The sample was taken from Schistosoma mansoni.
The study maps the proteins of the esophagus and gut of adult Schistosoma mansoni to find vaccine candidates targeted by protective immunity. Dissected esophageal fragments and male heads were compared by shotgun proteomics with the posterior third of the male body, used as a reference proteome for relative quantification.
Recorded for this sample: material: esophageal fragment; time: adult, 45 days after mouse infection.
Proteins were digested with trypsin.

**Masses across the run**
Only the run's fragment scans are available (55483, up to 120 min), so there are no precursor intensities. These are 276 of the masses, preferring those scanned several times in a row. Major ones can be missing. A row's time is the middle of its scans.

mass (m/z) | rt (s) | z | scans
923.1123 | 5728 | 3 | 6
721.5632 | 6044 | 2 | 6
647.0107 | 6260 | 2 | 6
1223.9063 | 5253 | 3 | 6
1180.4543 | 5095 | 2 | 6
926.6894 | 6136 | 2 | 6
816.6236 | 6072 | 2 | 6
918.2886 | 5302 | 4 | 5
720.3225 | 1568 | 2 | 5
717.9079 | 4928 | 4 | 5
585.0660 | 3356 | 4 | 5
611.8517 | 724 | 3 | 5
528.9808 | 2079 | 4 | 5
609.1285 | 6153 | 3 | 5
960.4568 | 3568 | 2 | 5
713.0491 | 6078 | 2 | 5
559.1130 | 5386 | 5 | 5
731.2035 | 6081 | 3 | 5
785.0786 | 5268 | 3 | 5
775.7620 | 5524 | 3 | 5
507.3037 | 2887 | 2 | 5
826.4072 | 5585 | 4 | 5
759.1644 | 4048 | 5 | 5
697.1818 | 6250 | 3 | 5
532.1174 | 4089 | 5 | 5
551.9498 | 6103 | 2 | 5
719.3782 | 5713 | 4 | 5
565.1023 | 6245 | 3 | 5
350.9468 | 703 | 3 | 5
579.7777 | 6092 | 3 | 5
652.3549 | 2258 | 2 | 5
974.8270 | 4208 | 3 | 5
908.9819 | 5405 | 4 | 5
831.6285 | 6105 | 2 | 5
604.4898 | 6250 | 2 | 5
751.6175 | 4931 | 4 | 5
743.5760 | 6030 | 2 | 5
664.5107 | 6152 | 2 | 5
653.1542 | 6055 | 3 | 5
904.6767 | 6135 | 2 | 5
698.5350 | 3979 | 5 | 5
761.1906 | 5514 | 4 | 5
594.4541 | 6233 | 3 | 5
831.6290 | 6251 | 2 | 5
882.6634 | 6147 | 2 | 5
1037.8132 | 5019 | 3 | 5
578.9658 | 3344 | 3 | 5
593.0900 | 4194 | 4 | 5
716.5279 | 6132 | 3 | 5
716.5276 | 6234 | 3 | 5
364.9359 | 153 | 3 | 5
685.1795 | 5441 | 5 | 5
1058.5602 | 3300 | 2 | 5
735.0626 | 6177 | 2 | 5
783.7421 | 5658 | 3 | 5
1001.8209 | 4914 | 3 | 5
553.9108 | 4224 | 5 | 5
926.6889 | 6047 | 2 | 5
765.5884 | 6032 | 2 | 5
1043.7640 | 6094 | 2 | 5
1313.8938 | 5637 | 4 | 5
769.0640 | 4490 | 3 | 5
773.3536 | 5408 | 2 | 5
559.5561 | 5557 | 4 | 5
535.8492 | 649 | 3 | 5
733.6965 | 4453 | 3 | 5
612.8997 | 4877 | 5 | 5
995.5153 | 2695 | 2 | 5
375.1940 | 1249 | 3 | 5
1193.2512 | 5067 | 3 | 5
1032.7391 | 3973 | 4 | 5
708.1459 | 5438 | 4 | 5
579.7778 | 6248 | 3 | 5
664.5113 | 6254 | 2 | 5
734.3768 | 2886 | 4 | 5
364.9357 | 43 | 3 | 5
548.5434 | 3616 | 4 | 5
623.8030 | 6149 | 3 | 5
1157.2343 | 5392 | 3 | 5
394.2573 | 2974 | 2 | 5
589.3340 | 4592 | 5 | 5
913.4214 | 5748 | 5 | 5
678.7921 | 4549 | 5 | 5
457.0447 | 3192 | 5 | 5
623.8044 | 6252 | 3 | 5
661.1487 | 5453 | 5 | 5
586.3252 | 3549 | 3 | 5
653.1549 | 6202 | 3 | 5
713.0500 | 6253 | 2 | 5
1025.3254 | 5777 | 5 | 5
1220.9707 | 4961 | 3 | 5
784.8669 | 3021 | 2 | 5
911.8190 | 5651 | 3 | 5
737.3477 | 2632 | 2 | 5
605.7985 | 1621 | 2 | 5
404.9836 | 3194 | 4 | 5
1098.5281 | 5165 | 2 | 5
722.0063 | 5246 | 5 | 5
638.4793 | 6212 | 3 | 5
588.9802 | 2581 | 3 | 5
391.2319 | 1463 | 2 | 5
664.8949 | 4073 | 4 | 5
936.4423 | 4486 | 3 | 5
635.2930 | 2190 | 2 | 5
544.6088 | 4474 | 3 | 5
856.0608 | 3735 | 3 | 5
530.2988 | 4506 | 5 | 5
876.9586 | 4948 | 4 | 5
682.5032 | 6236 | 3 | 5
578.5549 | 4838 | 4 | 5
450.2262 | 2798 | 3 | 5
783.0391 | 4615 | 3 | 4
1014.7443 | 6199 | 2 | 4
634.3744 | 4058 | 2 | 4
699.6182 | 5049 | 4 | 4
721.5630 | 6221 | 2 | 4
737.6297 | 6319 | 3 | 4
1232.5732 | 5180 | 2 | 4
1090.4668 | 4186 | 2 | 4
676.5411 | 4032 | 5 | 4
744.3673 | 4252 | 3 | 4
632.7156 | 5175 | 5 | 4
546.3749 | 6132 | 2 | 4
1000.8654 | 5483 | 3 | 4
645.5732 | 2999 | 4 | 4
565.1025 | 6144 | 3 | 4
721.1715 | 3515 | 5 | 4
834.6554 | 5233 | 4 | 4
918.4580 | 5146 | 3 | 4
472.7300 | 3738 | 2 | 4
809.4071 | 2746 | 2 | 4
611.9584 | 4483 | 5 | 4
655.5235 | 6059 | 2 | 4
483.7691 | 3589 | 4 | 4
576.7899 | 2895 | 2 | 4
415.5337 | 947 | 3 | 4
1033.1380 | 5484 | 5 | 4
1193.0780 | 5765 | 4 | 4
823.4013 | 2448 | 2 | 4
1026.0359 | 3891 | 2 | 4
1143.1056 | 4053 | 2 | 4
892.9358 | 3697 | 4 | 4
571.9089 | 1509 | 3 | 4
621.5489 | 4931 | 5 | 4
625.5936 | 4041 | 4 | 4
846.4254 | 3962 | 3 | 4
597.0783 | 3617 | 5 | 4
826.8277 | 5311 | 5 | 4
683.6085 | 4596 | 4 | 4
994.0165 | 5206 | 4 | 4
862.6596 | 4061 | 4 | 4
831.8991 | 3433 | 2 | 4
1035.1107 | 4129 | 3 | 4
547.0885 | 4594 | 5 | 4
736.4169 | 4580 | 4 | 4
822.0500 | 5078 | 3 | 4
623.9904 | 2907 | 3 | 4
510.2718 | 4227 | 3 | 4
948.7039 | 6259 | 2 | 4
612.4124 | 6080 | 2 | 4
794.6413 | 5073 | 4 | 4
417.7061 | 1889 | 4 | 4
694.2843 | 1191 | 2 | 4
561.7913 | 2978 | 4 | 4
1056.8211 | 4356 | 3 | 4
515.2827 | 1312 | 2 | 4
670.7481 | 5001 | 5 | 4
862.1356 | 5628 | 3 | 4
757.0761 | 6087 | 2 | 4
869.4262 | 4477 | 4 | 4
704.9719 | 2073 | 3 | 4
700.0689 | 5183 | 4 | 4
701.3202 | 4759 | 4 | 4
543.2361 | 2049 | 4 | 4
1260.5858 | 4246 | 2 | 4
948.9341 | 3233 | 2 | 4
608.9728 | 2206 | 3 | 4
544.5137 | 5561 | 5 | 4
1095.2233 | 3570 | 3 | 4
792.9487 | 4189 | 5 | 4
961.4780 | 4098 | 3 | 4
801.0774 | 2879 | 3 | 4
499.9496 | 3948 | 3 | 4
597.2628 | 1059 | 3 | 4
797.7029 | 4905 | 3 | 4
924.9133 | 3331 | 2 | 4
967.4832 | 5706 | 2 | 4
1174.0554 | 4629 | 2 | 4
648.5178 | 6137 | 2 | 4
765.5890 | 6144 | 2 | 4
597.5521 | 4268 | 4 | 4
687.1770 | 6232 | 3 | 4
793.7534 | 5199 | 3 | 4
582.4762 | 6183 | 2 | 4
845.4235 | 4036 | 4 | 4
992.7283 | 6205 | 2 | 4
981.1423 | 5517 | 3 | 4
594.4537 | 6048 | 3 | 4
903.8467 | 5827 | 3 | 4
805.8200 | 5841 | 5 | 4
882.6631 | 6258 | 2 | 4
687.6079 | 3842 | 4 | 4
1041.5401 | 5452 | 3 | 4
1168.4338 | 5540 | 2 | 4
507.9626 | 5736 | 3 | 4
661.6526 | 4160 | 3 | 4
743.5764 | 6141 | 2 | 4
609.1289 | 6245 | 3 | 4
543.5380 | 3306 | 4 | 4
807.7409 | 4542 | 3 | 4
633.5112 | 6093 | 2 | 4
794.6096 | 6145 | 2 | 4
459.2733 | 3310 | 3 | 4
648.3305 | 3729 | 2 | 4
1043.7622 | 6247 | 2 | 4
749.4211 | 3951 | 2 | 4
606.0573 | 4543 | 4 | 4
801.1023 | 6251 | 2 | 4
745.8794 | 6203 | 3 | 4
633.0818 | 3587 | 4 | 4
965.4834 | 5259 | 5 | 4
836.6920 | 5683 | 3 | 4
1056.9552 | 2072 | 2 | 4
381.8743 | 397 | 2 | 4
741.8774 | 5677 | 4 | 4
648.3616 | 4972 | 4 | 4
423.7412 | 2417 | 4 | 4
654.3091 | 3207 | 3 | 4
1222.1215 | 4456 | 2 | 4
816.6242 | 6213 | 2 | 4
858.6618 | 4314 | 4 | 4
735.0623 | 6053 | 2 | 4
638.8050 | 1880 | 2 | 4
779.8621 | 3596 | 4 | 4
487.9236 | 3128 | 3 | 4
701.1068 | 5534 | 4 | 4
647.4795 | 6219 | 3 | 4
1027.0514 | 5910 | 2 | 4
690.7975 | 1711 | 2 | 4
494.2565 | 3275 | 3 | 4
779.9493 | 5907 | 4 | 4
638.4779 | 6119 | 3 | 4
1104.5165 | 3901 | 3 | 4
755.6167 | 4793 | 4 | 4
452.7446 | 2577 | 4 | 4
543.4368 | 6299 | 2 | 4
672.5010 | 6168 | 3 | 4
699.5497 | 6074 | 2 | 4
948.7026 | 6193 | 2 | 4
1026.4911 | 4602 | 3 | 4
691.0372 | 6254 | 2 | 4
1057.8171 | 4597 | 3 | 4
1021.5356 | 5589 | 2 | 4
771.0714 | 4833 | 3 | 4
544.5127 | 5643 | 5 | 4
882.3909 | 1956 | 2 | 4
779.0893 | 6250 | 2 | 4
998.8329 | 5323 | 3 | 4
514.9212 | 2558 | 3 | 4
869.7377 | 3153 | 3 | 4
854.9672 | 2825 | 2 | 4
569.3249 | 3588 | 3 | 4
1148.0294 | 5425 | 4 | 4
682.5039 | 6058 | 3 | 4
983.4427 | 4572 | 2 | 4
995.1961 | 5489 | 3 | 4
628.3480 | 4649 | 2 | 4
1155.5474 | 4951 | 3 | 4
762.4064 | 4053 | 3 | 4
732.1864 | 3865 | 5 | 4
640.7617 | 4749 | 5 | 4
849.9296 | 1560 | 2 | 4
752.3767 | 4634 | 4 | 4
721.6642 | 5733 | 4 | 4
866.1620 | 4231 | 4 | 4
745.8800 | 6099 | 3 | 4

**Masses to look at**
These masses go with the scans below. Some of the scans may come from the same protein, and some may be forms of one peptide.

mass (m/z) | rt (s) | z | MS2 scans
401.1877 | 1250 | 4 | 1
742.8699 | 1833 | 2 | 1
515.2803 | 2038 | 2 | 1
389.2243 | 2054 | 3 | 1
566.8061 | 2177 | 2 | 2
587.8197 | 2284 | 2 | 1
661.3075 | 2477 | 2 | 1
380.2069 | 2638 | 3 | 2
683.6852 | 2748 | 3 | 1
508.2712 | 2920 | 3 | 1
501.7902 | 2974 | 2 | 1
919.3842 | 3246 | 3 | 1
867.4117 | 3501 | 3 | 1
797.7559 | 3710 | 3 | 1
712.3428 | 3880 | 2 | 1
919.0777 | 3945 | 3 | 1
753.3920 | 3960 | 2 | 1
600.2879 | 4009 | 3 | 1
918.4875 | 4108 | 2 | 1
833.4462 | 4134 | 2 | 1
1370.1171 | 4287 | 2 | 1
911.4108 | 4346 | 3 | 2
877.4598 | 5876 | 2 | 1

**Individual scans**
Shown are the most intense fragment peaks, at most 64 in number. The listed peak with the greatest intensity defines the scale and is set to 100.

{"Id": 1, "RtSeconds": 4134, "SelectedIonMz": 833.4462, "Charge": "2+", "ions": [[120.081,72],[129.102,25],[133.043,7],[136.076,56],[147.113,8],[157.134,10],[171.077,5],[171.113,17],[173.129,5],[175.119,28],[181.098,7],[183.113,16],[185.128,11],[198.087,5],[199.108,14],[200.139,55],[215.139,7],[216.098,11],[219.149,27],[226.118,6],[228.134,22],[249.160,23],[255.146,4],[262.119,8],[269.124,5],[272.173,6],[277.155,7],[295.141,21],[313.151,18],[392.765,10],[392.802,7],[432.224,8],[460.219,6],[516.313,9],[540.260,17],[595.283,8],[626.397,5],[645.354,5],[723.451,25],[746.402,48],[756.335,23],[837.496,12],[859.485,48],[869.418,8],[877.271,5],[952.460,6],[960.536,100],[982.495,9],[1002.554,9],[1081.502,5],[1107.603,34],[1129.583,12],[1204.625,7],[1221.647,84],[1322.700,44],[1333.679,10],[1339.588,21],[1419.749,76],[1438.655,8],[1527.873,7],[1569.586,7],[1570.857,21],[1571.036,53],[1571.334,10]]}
Assignments: [(175.119, "y1 +R"), (516.313, "y4 +VLE"), (645.354, "y5 +E"), (746.402, "y6 +T"), (859.485, "y7 +L"), (960.536, "y8 +T"), (1107.603, "y9 +F"), (1221.647, "y10 +N"), (1322.700, "y11 +T"), (1419.749, "y12 +P"), (1204.625, "y10-NH3"), (219.149, "a2"), (171.113, "internal PT-CO"), (181.098, "internal PT-H2O"), (198.087, "internal TN-H2O"), (199.108, "internal PT"), (215.139, "internal TL"), (216.098, "internal TN"), (262.119, "internal NF"), (295.141, "internal PTN-H2O"), (313.151, "internal PTN"), (460.219, "internal PTNF"), (120.081, "immonium F")]
ID: FVPTNFTLTEVLER - 0.99

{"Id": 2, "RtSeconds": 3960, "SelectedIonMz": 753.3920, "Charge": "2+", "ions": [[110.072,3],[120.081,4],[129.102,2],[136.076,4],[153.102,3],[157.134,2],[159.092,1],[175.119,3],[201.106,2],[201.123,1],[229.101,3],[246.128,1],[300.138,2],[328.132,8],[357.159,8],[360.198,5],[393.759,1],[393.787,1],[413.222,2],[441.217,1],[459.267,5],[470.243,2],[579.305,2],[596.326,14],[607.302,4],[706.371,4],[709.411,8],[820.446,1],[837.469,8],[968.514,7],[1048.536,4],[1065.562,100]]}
Assignments: [(175.119, "y1 +R"), (360.198, "y3 +AN"), (459.267, "y4 +V"), (596.326, "y5 +H"), (709.411, "y6 +L"), (837.469, "y7 +Q"), (968.514, "y8 +M"), (1065.562, "y9 +P"), (328.132, "b3 +C(pyrocam)LA"), (441.217, "b4 +I"), (579.305, "y5-NH3"), (820.446, "y7-NH3"), (1048.536, "y9-NH3"), (229.101, "a2"), (300.138, "a3"), (413.222, "a4"), (357.159, "internal PMQ"), (470.243, "internal IPMQ"), (607.302, "internal PMQLH"), (706.371, "internal PMQLHV"), (110.072, "immonium H")]
ID: C(pyrocam)LAIPMQLHVANR - 0.70

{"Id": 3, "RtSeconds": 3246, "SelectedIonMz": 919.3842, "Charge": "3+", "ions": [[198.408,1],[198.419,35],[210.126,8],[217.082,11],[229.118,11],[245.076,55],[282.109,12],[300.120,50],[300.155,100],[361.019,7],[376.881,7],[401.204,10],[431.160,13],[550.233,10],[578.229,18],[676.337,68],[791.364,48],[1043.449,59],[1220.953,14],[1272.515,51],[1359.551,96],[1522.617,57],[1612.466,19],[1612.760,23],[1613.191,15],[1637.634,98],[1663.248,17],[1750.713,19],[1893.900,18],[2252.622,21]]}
Assignments: [(676.337, "y6"), (791.364, "y7 +D"), (1043.449, "y9 +HD"), (1272.515, "y12 +GGD"), (1359.551, "y13 +S"), (1522.617, "y14 +Y"), (1637.634, "y15 +D"), (1750.713, "y16 +I"), (300.155, "b3 +ALD"), (217.082, "internal DT"), (229.118, "internal LD"), (245.076, "internal DE"), (282.109, "internal PSD-H2O"), (300.120, "internal PSD"), (431.160, "internal PSDM"), (578.229, "internal PSDMF")]
ID: ALDEPSDMFIDYSGGDHDDTGNTQR - 0.90

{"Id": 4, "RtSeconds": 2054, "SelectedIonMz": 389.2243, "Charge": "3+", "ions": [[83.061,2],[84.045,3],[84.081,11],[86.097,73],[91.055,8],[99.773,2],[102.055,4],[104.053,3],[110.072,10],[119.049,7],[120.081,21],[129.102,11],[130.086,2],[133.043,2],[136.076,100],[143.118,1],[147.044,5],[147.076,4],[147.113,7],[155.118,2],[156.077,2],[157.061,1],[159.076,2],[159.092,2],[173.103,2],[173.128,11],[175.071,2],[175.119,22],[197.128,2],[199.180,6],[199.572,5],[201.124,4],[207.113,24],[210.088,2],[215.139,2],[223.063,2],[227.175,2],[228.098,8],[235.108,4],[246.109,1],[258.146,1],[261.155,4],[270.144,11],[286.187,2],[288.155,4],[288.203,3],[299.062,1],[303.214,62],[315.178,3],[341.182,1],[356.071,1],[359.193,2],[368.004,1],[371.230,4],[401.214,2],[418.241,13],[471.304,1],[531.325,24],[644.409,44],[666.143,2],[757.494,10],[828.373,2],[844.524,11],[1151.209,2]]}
Assignments: [(175.119, "y1 +R"), (303.214, "y2 +K"), (418.241, "y3 +D"), (531.325, "y4 +L"), (644.409, "y5 +L"), (757.494, "y6 +I"), (844.524, "y7 +S"), (235.108, "b2 +YA"), (286.187, "y2-NH3"), (401.214, "y3-NH3"), (207.113, "a2"), (147.076, "internal SS-CO"), (157.061, "internal SS-H2O"), (159.076, "internal AS"), (173.128, "internal SI-CO"), (175.071, "internal SS"), (199.180, "internal IL-CO"), (201.124, "internal SI"), (227.175, "internal IL"), (228.098, "internal ASS-H2O"), (246.109, "internal ASS"), (270.144, "internal SSI-H2O"), (288.155, "internal SSI"), (359.193, "internal ASSI"), (84.081, "immonium K-NH3"), (86.097, "immonium L/I"), (136.076, "immonium Y")]
ID: YASSILLDKR - 0.99

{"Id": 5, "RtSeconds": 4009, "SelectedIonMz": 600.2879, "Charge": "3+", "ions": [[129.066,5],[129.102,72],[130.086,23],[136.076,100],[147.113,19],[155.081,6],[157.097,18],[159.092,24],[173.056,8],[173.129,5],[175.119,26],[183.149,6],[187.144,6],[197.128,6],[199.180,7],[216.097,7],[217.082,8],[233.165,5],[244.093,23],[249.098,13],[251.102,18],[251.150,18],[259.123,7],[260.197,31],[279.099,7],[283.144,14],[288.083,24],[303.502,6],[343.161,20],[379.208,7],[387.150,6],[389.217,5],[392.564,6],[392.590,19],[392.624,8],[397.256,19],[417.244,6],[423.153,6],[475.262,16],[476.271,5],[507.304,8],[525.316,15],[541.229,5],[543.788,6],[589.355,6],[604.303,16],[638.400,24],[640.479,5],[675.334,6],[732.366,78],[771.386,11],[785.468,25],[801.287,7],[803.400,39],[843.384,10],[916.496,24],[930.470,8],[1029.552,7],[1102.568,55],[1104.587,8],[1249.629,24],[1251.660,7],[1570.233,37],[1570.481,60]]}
Assignments: [(147.113, "y1 +K"), (260.197, "y2 +L"), (397.256, "y3 +H"), (525.316, "y4 +Q"), (638.400, "y5 +I"), (785.468, "y6 +F"), (916.496, "y7 +M"), (1102.568, "y9 +GE"), (1249.629, "y10 +F"), (157.097, "b2 +VG"), (387.150, "b4 +DD"), (130.086, "y1-NH3"), (507.304, "y4-H2O"), (129.102, "a2"), (173.056, "internal GD"), (251.102, "internal DY-CO"), (251.150, "internal HL"), (279.099, "internal DY"), (288.083, "internal GDD"), (379.208, "internal IQH"), (389.217, "internal FIQ"), (136.076, "immonium Y")]
ID: VGDDYFGEMFIQHLK - 0.99

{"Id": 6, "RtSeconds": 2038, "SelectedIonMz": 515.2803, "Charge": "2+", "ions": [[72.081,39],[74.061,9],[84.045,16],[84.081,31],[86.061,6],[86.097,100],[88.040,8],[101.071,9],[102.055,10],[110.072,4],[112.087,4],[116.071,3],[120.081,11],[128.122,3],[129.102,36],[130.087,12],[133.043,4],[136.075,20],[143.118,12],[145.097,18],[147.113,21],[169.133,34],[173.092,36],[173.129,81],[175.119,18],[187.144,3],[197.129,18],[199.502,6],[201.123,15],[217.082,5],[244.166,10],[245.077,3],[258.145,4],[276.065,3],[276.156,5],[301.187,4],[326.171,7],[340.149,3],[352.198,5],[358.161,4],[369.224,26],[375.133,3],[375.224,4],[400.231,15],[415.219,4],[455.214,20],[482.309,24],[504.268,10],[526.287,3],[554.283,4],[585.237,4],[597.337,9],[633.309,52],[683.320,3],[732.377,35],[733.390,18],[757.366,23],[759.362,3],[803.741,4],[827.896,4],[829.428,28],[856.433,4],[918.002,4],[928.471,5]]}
Assignments: [(147.113, "y1 +K"), (276.156, "y2 +E"), (375.224, "y3 +V"), (504.268, "y4 +E"), (633.309, "y5 +E"), (732.377, "y6 +V"), (829.428, "y7 +P"), (415.219, "y7++"), (201.123, "b2 +SL"), (526.287, "b5 +PVE"), (129.102, "y1-H2O"), (130.087, "y1-NH3"), (258.145, "y2-H2O"), (173.129, "a2"), (169.133, "internal PV-CO"), (197.129, "internal PV"), (326.171, "internal PVE"), (340.149, "internal VEE-H2O"), (358.161, "internal VEE"), (455.214, "internal PVEE"), (554.283, "internal PVEEV"), (683.320, "internal PVEEVE"), (72.081, "immonium V"), (84.045, "immonium E-H2O"), (84.081, "immonium K-NH3"), (86.097, "immonium L/I"), (102.055, "immonium E")]
ID: SLPVEEVEK - 0.90

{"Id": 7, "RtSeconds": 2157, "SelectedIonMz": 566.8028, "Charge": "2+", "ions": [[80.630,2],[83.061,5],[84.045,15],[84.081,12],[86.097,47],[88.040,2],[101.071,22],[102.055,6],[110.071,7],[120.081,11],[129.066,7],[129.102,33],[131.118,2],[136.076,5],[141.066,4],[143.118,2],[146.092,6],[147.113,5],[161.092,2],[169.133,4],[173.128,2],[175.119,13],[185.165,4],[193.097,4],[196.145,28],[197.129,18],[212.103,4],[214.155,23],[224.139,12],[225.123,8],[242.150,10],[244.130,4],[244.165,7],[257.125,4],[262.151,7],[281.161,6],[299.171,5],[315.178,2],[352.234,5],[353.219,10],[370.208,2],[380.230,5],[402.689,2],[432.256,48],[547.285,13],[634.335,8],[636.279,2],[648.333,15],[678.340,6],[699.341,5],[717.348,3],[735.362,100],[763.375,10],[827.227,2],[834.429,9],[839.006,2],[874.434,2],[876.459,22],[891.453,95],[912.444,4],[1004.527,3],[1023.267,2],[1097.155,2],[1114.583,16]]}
Assignments: [(175.119, "y1 +R"), (262.151, "y2 +S"), (432.256, "y4 +GI"), (547.285, "y5 +D"), (648.333, "y6 +T"), (735.362, "y7 +S"), (834.429, "y8 +V"), (891.453, "y9 +G"), (1004.527, "y10 +L"), (242.150, "b2 +QL"), (299.171, "b3 +G"), (717.348, "y7-H2O"), (874.434, "y9-NH3"), (224.139, "b2-H2O"), (225.123, "b2-NH3"), (281.161, "b3-H2O"), (380.230, "b4-H2O"), (101.071, "a1"), (214.155, "a2"), (244.130, "internal GVS"), (84.045, "immonium Q-NH3"), (86.097, "immonium L/I"), (88.040, "immonium D")]
ID: QLGVSTDGISR - 0.99

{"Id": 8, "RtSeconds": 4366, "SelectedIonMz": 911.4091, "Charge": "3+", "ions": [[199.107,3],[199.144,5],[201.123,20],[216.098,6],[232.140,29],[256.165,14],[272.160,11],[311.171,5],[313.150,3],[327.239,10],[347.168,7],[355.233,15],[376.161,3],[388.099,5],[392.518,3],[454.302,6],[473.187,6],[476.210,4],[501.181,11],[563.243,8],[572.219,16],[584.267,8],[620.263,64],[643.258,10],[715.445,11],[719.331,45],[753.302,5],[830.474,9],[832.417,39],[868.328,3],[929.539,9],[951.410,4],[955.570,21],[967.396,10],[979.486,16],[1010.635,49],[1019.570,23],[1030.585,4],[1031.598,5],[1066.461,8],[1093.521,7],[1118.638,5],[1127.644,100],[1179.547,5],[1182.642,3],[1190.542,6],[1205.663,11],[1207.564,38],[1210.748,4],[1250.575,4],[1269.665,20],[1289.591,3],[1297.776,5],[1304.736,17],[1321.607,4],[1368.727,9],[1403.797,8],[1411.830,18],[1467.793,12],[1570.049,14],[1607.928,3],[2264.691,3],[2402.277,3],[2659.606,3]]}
Assignments: [(232.140, "y2 +GR"), (347.168, "y3 +D"), (476.210, "y4 +E"), (563.243, "y5 +S"), (620.263, "y6 +G"), (719.331, "y7 +V"), (832.417, "y8 +L"), (979.486, "y9 +F"), (1093.521, "y10 +N"), (1207.564, "y11 +N"), (201.123, "b2 +TV"), (272.160, "b3 +A"), (1190.542, "y11-NH3"), (951.410, "b9-H2O"), (376.161, "internal NNF")]
ID: TVAATC(cam)MSFVDENVNNFLVGSEDGR - 0.90
Likely interfering peptide: DSFPSGNLDSPTGDTIPTVDNISILR (3+), giving y6 715.445, y7 830.474, y8 929.539, y9 1030.585, y10 1127.644

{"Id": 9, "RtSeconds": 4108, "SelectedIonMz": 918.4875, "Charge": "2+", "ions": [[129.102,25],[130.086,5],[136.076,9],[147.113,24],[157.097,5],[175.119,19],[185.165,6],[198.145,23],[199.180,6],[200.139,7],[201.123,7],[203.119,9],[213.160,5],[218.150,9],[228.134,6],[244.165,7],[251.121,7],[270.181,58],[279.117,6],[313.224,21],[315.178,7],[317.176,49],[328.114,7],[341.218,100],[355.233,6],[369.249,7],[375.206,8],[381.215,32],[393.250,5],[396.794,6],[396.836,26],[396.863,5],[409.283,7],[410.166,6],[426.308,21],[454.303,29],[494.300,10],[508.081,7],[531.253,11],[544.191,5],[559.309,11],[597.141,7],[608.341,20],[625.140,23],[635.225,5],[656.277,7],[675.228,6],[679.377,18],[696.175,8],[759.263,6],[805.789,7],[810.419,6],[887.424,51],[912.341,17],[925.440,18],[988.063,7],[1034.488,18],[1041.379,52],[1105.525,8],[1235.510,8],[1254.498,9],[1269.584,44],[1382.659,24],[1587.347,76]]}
Assignments: [(147.113, "y1 +K"), (218.150, "y2 +A"), (381.215, "y3 +Y"), (494.300, "y4 +I"), (608.341, "y5 +N"), (679.377, "y6 +A"), (810.419, "y7 +M"), (925.440, "y8 +D"), (1269.584, "y11 +SEQ"), (1382.659, "y12 +L"), (157.097, "b2 +GV"), (270.181, "b3 +I"), (341.218, "b4 +A"), (454.303, "b5 +I"), (130.086, "y1-NH3"), (200.139, "y2-H2O"), (201.123, "y2-NH3"), (129.102, "a2"), (313.224, "a4"), (426.308, "a5"), (185.165, "internal VI-CO"), (213.160, "internal VI"), (228.134, "internal NI"), (136.076, "immonium Y")]
ID: GVIAILSEQDMANIYAK - 0.90

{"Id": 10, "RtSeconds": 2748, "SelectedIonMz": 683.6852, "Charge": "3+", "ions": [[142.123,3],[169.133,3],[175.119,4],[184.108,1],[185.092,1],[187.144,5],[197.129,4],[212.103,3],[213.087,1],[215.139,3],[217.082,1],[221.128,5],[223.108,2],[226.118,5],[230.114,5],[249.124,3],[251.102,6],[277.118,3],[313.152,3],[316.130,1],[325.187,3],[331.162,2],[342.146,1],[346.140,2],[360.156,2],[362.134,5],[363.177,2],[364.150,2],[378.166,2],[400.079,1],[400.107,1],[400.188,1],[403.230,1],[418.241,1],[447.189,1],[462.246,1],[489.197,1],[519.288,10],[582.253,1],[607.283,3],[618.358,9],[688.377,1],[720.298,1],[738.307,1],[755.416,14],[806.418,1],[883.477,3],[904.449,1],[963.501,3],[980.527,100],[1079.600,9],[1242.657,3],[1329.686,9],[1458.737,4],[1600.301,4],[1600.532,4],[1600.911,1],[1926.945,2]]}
Assignments: [(175.119, "y1 +R"), (418.241, "y4 +SGV"), (519.288, "y5 +T"), (618.358, "y6 +V"), (755.416, "y7 +H"), (883.477, "y8 +Q"), (980.527, "y9 +P"), (1079.600, "y10 +V"), (1242.657, "y11 +Y"), (1329.686, "y12 +S"), (1458.737, "y13 +E"), (215.139, "b2 +IT"), (963.501, "y9-NH3"), (197.129, "b2-H2O"), (325.187, "b3-H2O"), (187.144, "a2"), (212.103, "internal TQ-H2O"), (217.082, "internal ES"), (221.128, "internal TF-CO"), (223.108, "internal SY-CO"), (226.118, "internal PQ"), (230.114, "internal TQ"), (249.124, "internal TF"), (251.102, "internal SY"), (277.118, "internal FE"), (313.152, "internal TQT-H2O"), (331.162, "internal TQT"), (346.140, "internal FES-H2O"), (360.156, "internal TFE-H2O"), (363.177, "internal PQH"), (364.150, "internal FES"), (378.166, "internal TFE"), (462.246, "internal VPQH")]
ID: ITQTFESYVPQHVTSGVR - 0.99

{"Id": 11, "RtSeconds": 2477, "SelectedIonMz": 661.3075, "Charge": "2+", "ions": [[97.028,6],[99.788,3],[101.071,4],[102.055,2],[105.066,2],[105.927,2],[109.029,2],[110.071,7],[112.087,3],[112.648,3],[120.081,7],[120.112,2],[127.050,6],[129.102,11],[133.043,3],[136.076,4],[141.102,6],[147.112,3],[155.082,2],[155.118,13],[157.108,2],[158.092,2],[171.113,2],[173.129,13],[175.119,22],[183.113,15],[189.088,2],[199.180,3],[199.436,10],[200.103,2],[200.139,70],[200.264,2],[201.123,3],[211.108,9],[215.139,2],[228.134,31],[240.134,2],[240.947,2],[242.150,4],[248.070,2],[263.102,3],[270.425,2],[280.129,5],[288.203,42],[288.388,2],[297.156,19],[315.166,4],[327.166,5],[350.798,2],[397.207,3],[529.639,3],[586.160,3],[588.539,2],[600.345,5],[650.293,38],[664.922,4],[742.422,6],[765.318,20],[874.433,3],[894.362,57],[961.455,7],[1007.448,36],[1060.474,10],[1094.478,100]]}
Assignments: [(175.119, "y1 +R"), (288.203, "y2 +L"), (650.293, "y5 +SC(cam)D"), (765.318, "y6 +D"), (894.362, "y7 +E"), (1007.448, "y8 +I"), (1094.478, "y9 +S"), (228.134, "b2 +NL"), (315.166, "b3 +S"), (157.108, "y1-H2O"), (158.092, "y1-NH3"), (211.108, "b2-NH3"), (297.156, "b3-H2O"), (200.139, "a2"), (173.129, "internal LS-CO"), (183.113, "internal LS-H2O"), (201.123, "internal LS"), (248.070, "internal SC(cam)"), (102.055, "immonium E"), (112.087, "immonium R-NH3"), (133.043, "immonium C(cam)")]
ID: NLSIEDSC(cam)DLR - 0.99

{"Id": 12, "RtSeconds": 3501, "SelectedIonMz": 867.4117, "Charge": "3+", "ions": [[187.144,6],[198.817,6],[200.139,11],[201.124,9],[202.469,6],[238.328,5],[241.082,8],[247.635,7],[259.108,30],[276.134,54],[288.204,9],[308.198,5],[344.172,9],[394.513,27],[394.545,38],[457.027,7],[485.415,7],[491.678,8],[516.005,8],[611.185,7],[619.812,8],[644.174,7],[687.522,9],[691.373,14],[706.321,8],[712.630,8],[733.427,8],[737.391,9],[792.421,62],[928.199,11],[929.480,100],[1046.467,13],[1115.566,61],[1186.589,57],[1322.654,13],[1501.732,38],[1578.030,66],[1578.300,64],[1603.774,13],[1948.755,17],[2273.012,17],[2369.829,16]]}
Assignments: [(288.204, "y2 +IR"), (691.373, "y6"), (792.421, "y7 +T"), (929.480, "y8 +H"), (1115.566, "y9 +W"), (1186.589, "y10 +A"), (1501.732, "y13 +SDL"), (276.134, "b2 +FQ"), (259.108, "b2-NH3"), (201.124, "internal SL")]
ID: FQEEYTSLTSDLAWHTNTTSIR - 0.90

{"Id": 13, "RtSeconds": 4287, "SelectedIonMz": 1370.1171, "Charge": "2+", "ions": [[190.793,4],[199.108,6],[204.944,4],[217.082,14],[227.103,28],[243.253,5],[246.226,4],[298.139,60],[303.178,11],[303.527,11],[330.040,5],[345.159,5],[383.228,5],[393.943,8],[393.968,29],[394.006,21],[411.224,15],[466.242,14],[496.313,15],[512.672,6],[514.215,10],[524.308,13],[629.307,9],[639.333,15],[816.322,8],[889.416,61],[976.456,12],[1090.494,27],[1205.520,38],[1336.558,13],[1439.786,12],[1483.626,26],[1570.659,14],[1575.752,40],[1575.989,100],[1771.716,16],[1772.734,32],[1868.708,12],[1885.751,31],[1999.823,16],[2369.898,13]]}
Assignments: [(303.178, "y2 +QR"), (466.242, "y3 +Y"), (629.307, "y4 +Y"), (889.416, "y6 +PY"), (976.456, "y7 +S"), (1090.494, "y8 +N"), (1205.520, "y9 +D"), (1336.558, "y10 +M"), (1483.626, "y11 +F"), (1570.659, "y12 +S"), (1771.716, "y14 +SN"), (1999.823, "y16 +LD"), (217.082, "b2 +SE"), (298.139, "internal PEA"), (411.224, "internal IPEA"), (524.308, "internal PEALL"), (639.333, "internal PEALLD"), (1772.734, "y14 isotope")]
ID: SEIPEALLDSNSFMDNSPYYYQR - 0.99

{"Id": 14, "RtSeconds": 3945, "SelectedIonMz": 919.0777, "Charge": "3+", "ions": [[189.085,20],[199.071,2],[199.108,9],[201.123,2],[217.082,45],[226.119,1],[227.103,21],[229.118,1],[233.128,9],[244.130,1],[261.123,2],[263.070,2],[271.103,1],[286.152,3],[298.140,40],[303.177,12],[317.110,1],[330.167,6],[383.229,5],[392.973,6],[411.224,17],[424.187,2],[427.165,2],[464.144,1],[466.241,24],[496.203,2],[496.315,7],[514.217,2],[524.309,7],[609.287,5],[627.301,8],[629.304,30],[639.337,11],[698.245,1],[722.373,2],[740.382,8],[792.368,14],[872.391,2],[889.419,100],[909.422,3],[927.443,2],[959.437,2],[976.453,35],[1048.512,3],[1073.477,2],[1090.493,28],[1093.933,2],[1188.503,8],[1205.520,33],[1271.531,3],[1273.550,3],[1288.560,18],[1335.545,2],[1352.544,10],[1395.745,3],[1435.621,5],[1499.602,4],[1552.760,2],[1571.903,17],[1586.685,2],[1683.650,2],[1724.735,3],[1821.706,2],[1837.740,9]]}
Against scan 13, this peptide measures about 15.99 Da heavier. The peaks in common include that scan's b2, y2, y3, y4, y6, y7, y8 and y9.
Assignments: [(303.177, "y2 +QR"), (466.241, "y3 +Y"), (629.304, "y4 +Y"), (792.368, "y5 +Y"), (889.419, "y6 +P"), (976.453, "y7 +S"), (1090.493, "y8 +N"), (1205.520, "y9 +D"), (217.082, "b2 +SE"), (330.167, "b3 +I"), (627.301, "b6 +PEA"), (740.382, "b7 +L"), (286.152, "y2-NH3"), (872.391, "y6-NH3"), (1073.477, "y8-NH3"), (1188.503, "y9-NH3"), (1288.560, "y10-CH4SO"), (1435.621, "y11-CH4SO"), (199.071, "b2-H2O"), (609.287, "b6-H2O"), (722.373, "b7-H2O"), (189.085, "a2"), (199.108, "internal PE-CO"), (201.123, "internal LD-CO"), (227.103, "internal PE"), (229.118, "internal LD"), (233.128, "internal PY-CO"), (261.123, "internal PY"), (263.070, "internal M(ox)D"), (298.140, "internal PEA"), (317.110, "internal DSN"), (411.224, "internal IPEA"), (424.187, "internal PYY"), (464.144, "internal M(ox)DNS"), (524.309, "internal PEALL"), (639.337, "internal PEALLD")]
ID: SEIPEALLDSNSFM(ox)DNSPYYYQR - 0.99

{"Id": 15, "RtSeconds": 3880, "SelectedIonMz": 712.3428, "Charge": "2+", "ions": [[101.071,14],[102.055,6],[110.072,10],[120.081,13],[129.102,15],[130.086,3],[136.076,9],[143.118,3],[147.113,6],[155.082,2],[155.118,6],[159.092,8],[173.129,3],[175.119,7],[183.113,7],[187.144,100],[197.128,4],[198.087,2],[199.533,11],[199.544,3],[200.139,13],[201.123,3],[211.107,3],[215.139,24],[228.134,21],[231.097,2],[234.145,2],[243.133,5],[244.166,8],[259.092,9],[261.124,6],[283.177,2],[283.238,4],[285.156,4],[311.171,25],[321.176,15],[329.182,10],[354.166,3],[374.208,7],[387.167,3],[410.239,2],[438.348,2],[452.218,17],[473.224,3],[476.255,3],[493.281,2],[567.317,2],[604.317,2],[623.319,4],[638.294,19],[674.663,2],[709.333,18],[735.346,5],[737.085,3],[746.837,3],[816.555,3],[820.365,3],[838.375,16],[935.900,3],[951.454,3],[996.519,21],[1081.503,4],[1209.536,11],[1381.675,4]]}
Assignments: [(147.113, "y1 +K"), (234.145, "y2 +S"), (321.176, "y3 +S"), (452.218, "y4 +M"), (638.294, "y5 +W"), (709.333, "y6 +A"), (838.375, "y7 +E"), (951.454, "y8 +I"), (1209.536, "y10 +EE"), (215.139, "b2 +TI"), (473.224, "b4 +EE"), (129.102, "y1-H2O"), (130.086, "y1-NH3"), (820.365, "y7-H2O"), (197.128, "b2-H2O"), (187.144, "a2"), (231.097, "internal EE-CO"), (243.133, "internal IE"), (259.092, "internal EE"), (387.167, "internal EAW"), (102.055, "immonium E"), (159.092, "immonium W")]
ID: TIEEIEAWMSSK - 0.99
Likely interfering peptide: LNTVPYLFTMPK (2+), giving b2 228.134, y2 244.166, b3 329.182, y4 476.255, y5 623.319, y8 996.519

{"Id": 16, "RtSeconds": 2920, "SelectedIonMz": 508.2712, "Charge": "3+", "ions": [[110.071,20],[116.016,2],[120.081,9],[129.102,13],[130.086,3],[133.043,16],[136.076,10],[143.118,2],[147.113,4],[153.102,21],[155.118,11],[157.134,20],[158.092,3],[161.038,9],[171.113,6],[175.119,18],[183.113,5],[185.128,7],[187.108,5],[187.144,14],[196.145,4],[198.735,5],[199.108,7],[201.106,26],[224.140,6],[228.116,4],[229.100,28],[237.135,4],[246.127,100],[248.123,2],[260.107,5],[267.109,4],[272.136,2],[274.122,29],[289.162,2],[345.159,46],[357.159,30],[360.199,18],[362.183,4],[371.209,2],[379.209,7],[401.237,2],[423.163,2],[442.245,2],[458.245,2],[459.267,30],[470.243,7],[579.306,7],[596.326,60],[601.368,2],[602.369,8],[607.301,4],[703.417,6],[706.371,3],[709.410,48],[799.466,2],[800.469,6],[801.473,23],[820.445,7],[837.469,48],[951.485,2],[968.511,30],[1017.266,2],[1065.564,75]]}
Assignments: [(175.119, "y1 +R"), (289.162, "y2 +N"), (360.199, "y3 +A"), (459.267, "y4 +V"), (596.326, "y5 +H"), (709.410, "y6 +L"), (837.469, "y7 +Q"), (968.511, "y8 +M"), (1065.564, "y9 +P"), (274.122, "b2 +C(cam)L"), (345.159, "b3 +A"), (458.245, "b4 +I"), (158.092, "y1-NH3"), (272.136, "y2-NH3"), (442.245, "y4-NH3"), (579.306, "y5-NH3"), (820.445, "y7-NH3"), (951.485, "y8-NH3"), (133.043, "a1"), (246.127, "a2"), (143.118, "internal VA-CO"), (157.134, "internal LA-CO"), (171.113, "internal VA"), (185.128, "internal LA"), (201.106, "internal PM-CO"), (229.100, "internal PM"), (237.135, "internal HV"), (260.107, "internal MQ"), (357.159, "internal PMQ"), (379.209, "internal QLH"), (470.243, "internal IPMQ"), (607.301, "internal PMQLH"), (706.371, "internal PMQLHV"), (110.071, "immonium H")]
ID: C(cam)LAIPMQLHVANR - 0.99

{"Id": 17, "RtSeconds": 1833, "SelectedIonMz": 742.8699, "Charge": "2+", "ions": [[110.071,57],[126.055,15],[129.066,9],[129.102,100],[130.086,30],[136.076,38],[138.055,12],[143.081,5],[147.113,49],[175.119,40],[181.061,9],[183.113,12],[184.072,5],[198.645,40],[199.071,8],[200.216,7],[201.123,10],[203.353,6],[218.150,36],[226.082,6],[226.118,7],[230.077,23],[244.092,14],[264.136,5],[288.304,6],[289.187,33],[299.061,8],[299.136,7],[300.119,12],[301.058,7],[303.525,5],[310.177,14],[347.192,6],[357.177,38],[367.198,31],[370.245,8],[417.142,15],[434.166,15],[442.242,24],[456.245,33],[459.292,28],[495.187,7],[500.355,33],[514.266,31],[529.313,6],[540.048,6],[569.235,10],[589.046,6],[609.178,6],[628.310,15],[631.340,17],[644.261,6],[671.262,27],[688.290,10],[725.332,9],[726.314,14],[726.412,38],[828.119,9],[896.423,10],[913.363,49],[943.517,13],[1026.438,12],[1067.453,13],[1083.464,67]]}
Assignments: [(147.113, "y1 +K"), (218.150, "y2 +A"), (289.187, "y3 +A"), (459.292, "y5 +GL"), (943.517, "y9"), (671.262, "b6"), (913.363, "b8 +QN"), (1026.438, "b9 +L"), (1083.464, "b10 +G"), (129.102, "y1-H2O"), (130.086, "y1-NH3"), (201.123, "y2-NH3"), (199.071, "b2-H2O"), (300.119, "b3-H2O"), (110.071, "immonium H")]
ID: (ac)-SSTSHEQNLGLAAK - 0.99

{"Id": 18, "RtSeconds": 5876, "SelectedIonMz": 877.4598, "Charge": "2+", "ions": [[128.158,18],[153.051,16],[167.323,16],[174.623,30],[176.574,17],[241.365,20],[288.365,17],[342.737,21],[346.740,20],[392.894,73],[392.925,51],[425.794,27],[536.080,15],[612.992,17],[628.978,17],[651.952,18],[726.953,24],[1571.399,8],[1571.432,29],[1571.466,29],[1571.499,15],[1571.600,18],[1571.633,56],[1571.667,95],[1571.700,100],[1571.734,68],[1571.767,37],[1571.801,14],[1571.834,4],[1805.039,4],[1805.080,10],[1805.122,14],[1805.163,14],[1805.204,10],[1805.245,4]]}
Assignments: no assignments
ID: no confident match

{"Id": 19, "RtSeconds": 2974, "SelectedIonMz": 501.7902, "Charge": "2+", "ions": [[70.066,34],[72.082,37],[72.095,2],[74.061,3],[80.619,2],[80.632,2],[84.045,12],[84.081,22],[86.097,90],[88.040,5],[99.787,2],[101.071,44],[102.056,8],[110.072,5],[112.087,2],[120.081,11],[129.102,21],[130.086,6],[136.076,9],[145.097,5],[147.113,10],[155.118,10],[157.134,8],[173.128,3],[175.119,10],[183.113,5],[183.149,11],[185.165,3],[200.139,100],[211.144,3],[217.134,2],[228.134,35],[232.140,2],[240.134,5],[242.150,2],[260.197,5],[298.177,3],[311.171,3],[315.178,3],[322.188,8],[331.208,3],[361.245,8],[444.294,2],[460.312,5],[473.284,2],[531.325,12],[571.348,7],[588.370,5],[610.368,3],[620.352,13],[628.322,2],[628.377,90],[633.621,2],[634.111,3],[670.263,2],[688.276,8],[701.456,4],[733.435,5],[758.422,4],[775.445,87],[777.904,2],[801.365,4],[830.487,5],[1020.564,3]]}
Assignments: [(175.119, "y1 +R"), (232.140, "y2 +G"), (473.284, "y4 +QL"), (620.352, "y5 +F"), (733.435, "y6 +I"), (830.487, "y7 +P"), (74.061, "a1"), (145.097, "a2"), (242.150, "a3"), (70.066, "immonium P"), (84.045, "immonium Q-NH3"), (86.097, "immonium L/I"), (101.071, "immonium Q"), (112.087, "immonium R-NH3"), (120.081, "immonium F")]
ID: TAPIFQLGR - 0.99

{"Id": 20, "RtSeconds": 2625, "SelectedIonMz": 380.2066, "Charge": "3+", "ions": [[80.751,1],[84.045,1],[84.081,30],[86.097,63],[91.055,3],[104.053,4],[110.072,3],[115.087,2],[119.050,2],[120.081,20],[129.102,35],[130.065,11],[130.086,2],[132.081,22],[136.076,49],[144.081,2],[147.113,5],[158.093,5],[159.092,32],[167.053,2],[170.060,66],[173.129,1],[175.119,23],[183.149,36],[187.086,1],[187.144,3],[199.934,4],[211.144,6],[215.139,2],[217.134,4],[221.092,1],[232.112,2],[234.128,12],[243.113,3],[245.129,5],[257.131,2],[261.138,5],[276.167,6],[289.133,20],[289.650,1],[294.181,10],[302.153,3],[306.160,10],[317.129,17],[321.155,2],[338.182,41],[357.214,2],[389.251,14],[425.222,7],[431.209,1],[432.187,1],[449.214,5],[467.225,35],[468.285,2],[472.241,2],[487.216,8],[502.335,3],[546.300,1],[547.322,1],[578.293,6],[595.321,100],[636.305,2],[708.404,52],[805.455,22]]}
Assignments: [(175.119, "y1 +R"), (338.182, "y2 +Y"), (467.225, "y3 +E"), (595.321, "y4 +K"), (708.404, "y5 +I"), (805.455, "y6 +P"), (431.209, "b3 +WFP"), (158.093, "y1-NH3"), (321.155, "y2-NH3"), (449.214, "y3-H2O"), (578.293, "y4-NH3"), (289.650, "y4-NH3++"), (306.160, "a2"), (183.149, "internal PI-CO"), (211.144, "internal PI"), (217.134, "internal FP-CO"), (245.129, "internal FP"), (468.285, "internal PIKE"), (84.045, "immonium E-H2O"), (84.081, "immonium K-NH3"), (86.097, "immonium L/I"), (120.081, "immonium F"), (136.076, "immonium Y"), (159.092, "immonium W")]
ID: WFPIKEYR - 0.99
Likely interfering peptide: KLDDYLLTR (3+), giving y2 276.167, b3 357.214, y3 389.251, b4 472.241, y4 502.335

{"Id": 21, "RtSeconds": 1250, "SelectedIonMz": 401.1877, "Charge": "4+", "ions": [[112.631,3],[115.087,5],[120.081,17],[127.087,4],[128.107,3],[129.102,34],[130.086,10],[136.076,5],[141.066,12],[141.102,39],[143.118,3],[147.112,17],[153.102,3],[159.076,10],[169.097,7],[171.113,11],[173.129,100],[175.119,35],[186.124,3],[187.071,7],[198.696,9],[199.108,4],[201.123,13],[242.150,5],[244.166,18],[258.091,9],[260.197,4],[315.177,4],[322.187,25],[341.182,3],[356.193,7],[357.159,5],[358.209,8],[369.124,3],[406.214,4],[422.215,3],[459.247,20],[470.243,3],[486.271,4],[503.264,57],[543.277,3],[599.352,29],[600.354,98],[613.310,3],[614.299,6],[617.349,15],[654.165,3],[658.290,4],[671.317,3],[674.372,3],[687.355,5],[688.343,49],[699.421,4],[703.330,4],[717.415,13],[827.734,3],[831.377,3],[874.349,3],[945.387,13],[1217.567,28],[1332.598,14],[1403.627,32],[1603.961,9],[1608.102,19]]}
Assignments: [(175.119, "y1 +R"), (322.187, "y2 +F"), (459.247, "y3 +H"), (831.377, "y6 +ENE"), (1217.567, "y9 +TER"), (1332.598, "y10 +D"), (1403.627, "y11 +A"), (199.108, "b2 +TP"), (658.290, "y10-NH3++"), (171.113, "a2"), (242.150, "a3"), (120.081, "immonium F")]
ID: TPADTERENEHFR - 0.99

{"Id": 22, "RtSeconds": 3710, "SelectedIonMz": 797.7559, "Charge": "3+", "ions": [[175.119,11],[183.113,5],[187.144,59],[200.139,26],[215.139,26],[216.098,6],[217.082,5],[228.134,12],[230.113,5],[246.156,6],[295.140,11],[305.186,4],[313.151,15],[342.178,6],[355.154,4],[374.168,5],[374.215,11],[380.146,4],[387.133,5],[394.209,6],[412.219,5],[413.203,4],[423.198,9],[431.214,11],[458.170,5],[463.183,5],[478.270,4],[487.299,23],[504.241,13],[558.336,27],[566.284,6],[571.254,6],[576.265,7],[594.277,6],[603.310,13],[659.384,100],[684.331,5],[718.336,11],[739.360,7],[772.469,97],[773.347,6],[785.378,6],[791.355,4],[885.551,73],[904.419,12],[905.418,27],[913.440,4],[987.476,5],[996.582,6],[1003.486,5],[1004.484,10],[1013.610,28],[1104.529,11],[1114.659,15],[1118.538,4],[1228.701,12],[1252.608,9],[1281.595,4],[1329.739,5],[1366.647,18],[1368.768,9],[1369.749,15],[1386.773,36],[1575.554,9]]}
Assignments: [(175.119, "y1 +R"), (246.156, "y2 +A"), (374.215, "y3 +Q"), (487.299, "y4 +L"), (558.336, "y5 +A"), (659.384, "y6 +T"), (772.469, "y7 +I"), (885.551, "y8 +L"), (1013.610, "y9 +Q"), (1114.659, "y10 +T"), (1228.701, "y11 +N"), (1329.739, "y12 +T"), (1386.773, "y13 +G"), (215.139, "b2 +TI"), (431.214, "b4 +TD"), (594.277, "b5 +Y"), (996.582, "y9-NH3"), (1368.768, "y13-H2O"), (1369.749, "y13-NH3"), (413.203, "b4-H2O"), (576.265, "b5-H2O"), (987.476, "b9-H2O"), (187.144, "a2"), (566.284, "a5"), (216.098, "internal NT"), (217.082, "internal TD"), (230.113, "internal TQ"), (295.140, "internal PNT-H2O"), (313.151, "internal PNT"), (374.168, "internal GTNT"), (380.146, "internal TDY"), (412.219, "internal PNTV")]
ID: TITDYPNTVGTNTQLITALQAR - 0.75

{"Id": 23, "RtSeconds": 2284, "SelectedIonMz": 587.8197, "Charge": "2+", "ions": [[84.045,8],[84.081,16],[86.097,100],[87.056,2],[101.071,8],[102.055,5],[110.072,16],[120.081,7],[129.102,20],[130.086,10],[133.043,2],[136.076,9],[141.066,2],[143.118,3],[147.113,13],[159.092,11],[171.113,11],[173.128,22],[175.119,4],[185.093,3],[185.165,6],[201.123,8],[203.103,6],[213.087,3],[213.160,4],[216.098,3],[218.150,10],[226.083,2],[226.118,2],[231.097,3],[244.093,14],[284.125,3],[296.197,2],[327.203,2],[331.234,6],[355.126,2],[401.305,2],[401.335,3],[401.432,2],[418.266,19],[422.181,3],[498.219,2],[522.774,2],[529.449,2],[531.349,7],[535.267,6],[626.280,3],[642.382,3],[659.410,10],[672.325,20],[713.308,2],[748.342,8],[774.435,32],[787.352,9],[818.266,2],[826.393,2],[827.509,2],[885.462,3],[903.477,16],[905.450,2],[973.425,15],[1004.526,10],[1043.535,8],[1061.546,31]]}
Assignments: [(147.113, "y1 +K"), (218.150, "y2 +A"), (331.234, "y3 +L"), (418.266, "y4 +S"), (531.349, "y5 +L"), (659.410, "y6 +Q"), (774.435, "y7 +D"), (903.477, "y8 +E"), (1004.526, "y9 +T"), (1061.546, "y10 +G"), (171.113, "b2 +IG"), (129.102, "y1-H2O"), (130.086, "y1-NH3"), (201.123, "y2-NH3"), (642.382, "y6-NH3"), (885.462, "y8-H2O"), (1043.535, "y10-H2O"), (498.219, "b5-H2O"), (626.280, "b6-H2O"), (826.393, "b8-H2O"), (143.118, "a2"), (203.103, "internal TE-CO"), (213.087, "internal TE-H2O"), (216.098, "internal DQ-CO"), (231.097, "internal TE"), (244.093, "internal DQ"), (84.045, "immonium E-H2O"), (84.081, "immonium K-NH3"), (86.097, "immonium L/I"), (101.071, "immonium Q"), (102.055, "immonium E")]
ID: IGTEDQLSLAK - 0.99

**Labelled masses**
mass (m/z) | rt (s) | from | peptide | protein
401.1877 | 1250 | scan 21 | TPADTERENEHFR | Putative cytoplasmic dynein intermediate chain 2, (Dhic-2) (G4VPU8)
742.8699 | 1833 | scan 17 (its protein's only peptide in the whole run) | (ac)-SSTSHEQNLGLAAK | Arrestin_N domain-containing protein (A0A3Q0KP64) (rests on one peptide)
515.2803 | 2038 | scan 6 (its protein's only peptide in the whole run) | SLPVEEVEK | HMG box domain-containing protein (A0A3Q0KLB7) (rests on one peptide)
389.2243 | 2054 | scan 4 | YASSILLDKR | P53 inducible protein-related (A0A3Q0KQ23)
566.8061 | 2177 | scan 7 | QLGVSTDGISR | Ribokinase (G4VBK5)
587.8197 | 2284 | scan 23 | IGTEDQLSLAK | P53 inducible protein-related (A0A3Q0KQ23)
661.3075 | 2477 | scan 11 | NLSIEDSC(cam)DLR | P53 inducible protein-related (A0A3Q0KQ23)
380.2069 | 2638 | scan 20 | WFPIKEYR | Glycosyl transferase (C4Q4G9)
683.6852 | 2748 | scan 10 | ITQTFESYVPQHVTSGVR | Putative cytoplasmic dynein intermediate chain 2, (Dhic-2) (G4VPU8)
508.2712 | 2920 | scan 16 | C(cam)LAIPMQLHVANR | Xaa-Pro dipeptidase (A0A3Q0KJ07)
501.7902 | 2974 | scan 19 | TAPIFQLGR | Xaa-Pro dipeptidase (A0A3Q0KJ07)
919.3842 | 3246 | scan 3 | ALDEPSDMFIDYSGGDHDDTGNTQR | Putative cytoplasmic dynein intermediate chain 2, (Dhic-2) (G4VPU8)
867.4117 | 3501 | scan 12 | FQEEYTSLTSDLAWHTNTTSIR | P53 inducible protein-related (A0A3Q0KQ23)
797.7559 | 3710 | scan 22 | TITDYPNTVGTNTQLITALQAR (uncertain) | -
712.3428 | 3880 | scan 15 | TIEEIEAWMSSK | Xaa-Pro dipeptidase (A0A3Q0KJ07)
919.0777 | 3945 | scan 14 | SEIPEALLDSNSFM(ox)DNSPYYYQR | Glycosyl transferase (C4Q4G9)
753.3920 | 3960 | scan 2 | C(pyrocam)LAIPMQLHVANR (uncertain) | Xaa-Pro dipeptidase (A0A3Q0KJ07), if the peptide is right
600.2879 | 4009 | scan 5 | VGDDYFGEMFIQHLK | Ribokinase (G4VBK5)
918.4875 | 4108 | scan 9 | GVIAILSEQDMANIYAK | Ribokinase (G4VBK5)
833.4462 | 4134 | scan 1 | FVPTNFTLTEVLER | P53 inducible protein-related (A0A3Q0KQ23)
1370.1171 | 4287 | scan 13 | SEIPEALLDSNSFMDNSPYYYQR | Glycosyl transferase (C4Q4G9)
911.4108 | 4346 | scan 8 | TVAATC(cam)MSFVDENVNNFLVGSEDGR | Putative cytoplasmic dynein intermediate chain 2, (Dhic-2) (G4VPU8)
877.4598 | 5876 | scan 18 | unknown | -

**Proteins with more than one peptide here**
- Scans 1, 4, 11, 12 and 23: 5 peptides of P53 inducible protein-related (A0A3Q0KQ23). These scans cover residues 356-377, 775-784, 924-937, 1073-1083 and 1142-1152 of its 1347 residues.
- Scans 3, 8, 10 and 21: 4 peptides of Putative cytoplasmic dynein intermediate chain 2, (Dhic-2) (G4VPU8). These scans cover residues 123-140, 200-212, 247-271 and 441-465 of its 659 residues.
- Scans 5, 7 and 9: 3 peptides of Ribokinase (G4VBK5). These scans cover residues 63-88 and 252-268 of its 365 residues.
- Scans 13, 14 and 20: 2 peptides of Glycosyl transferase (C4Q4G9). These scans cover residues 26-48 and 63-70 of its 76 residues.
- Scans 15, 16 and 19: 3 peptides of Xaa-Pro dipeptidase (A0A3Q0KJ07). These scans cover residues 9-30 and 485-496 of its 503 residues. Scan 2 may belong here too.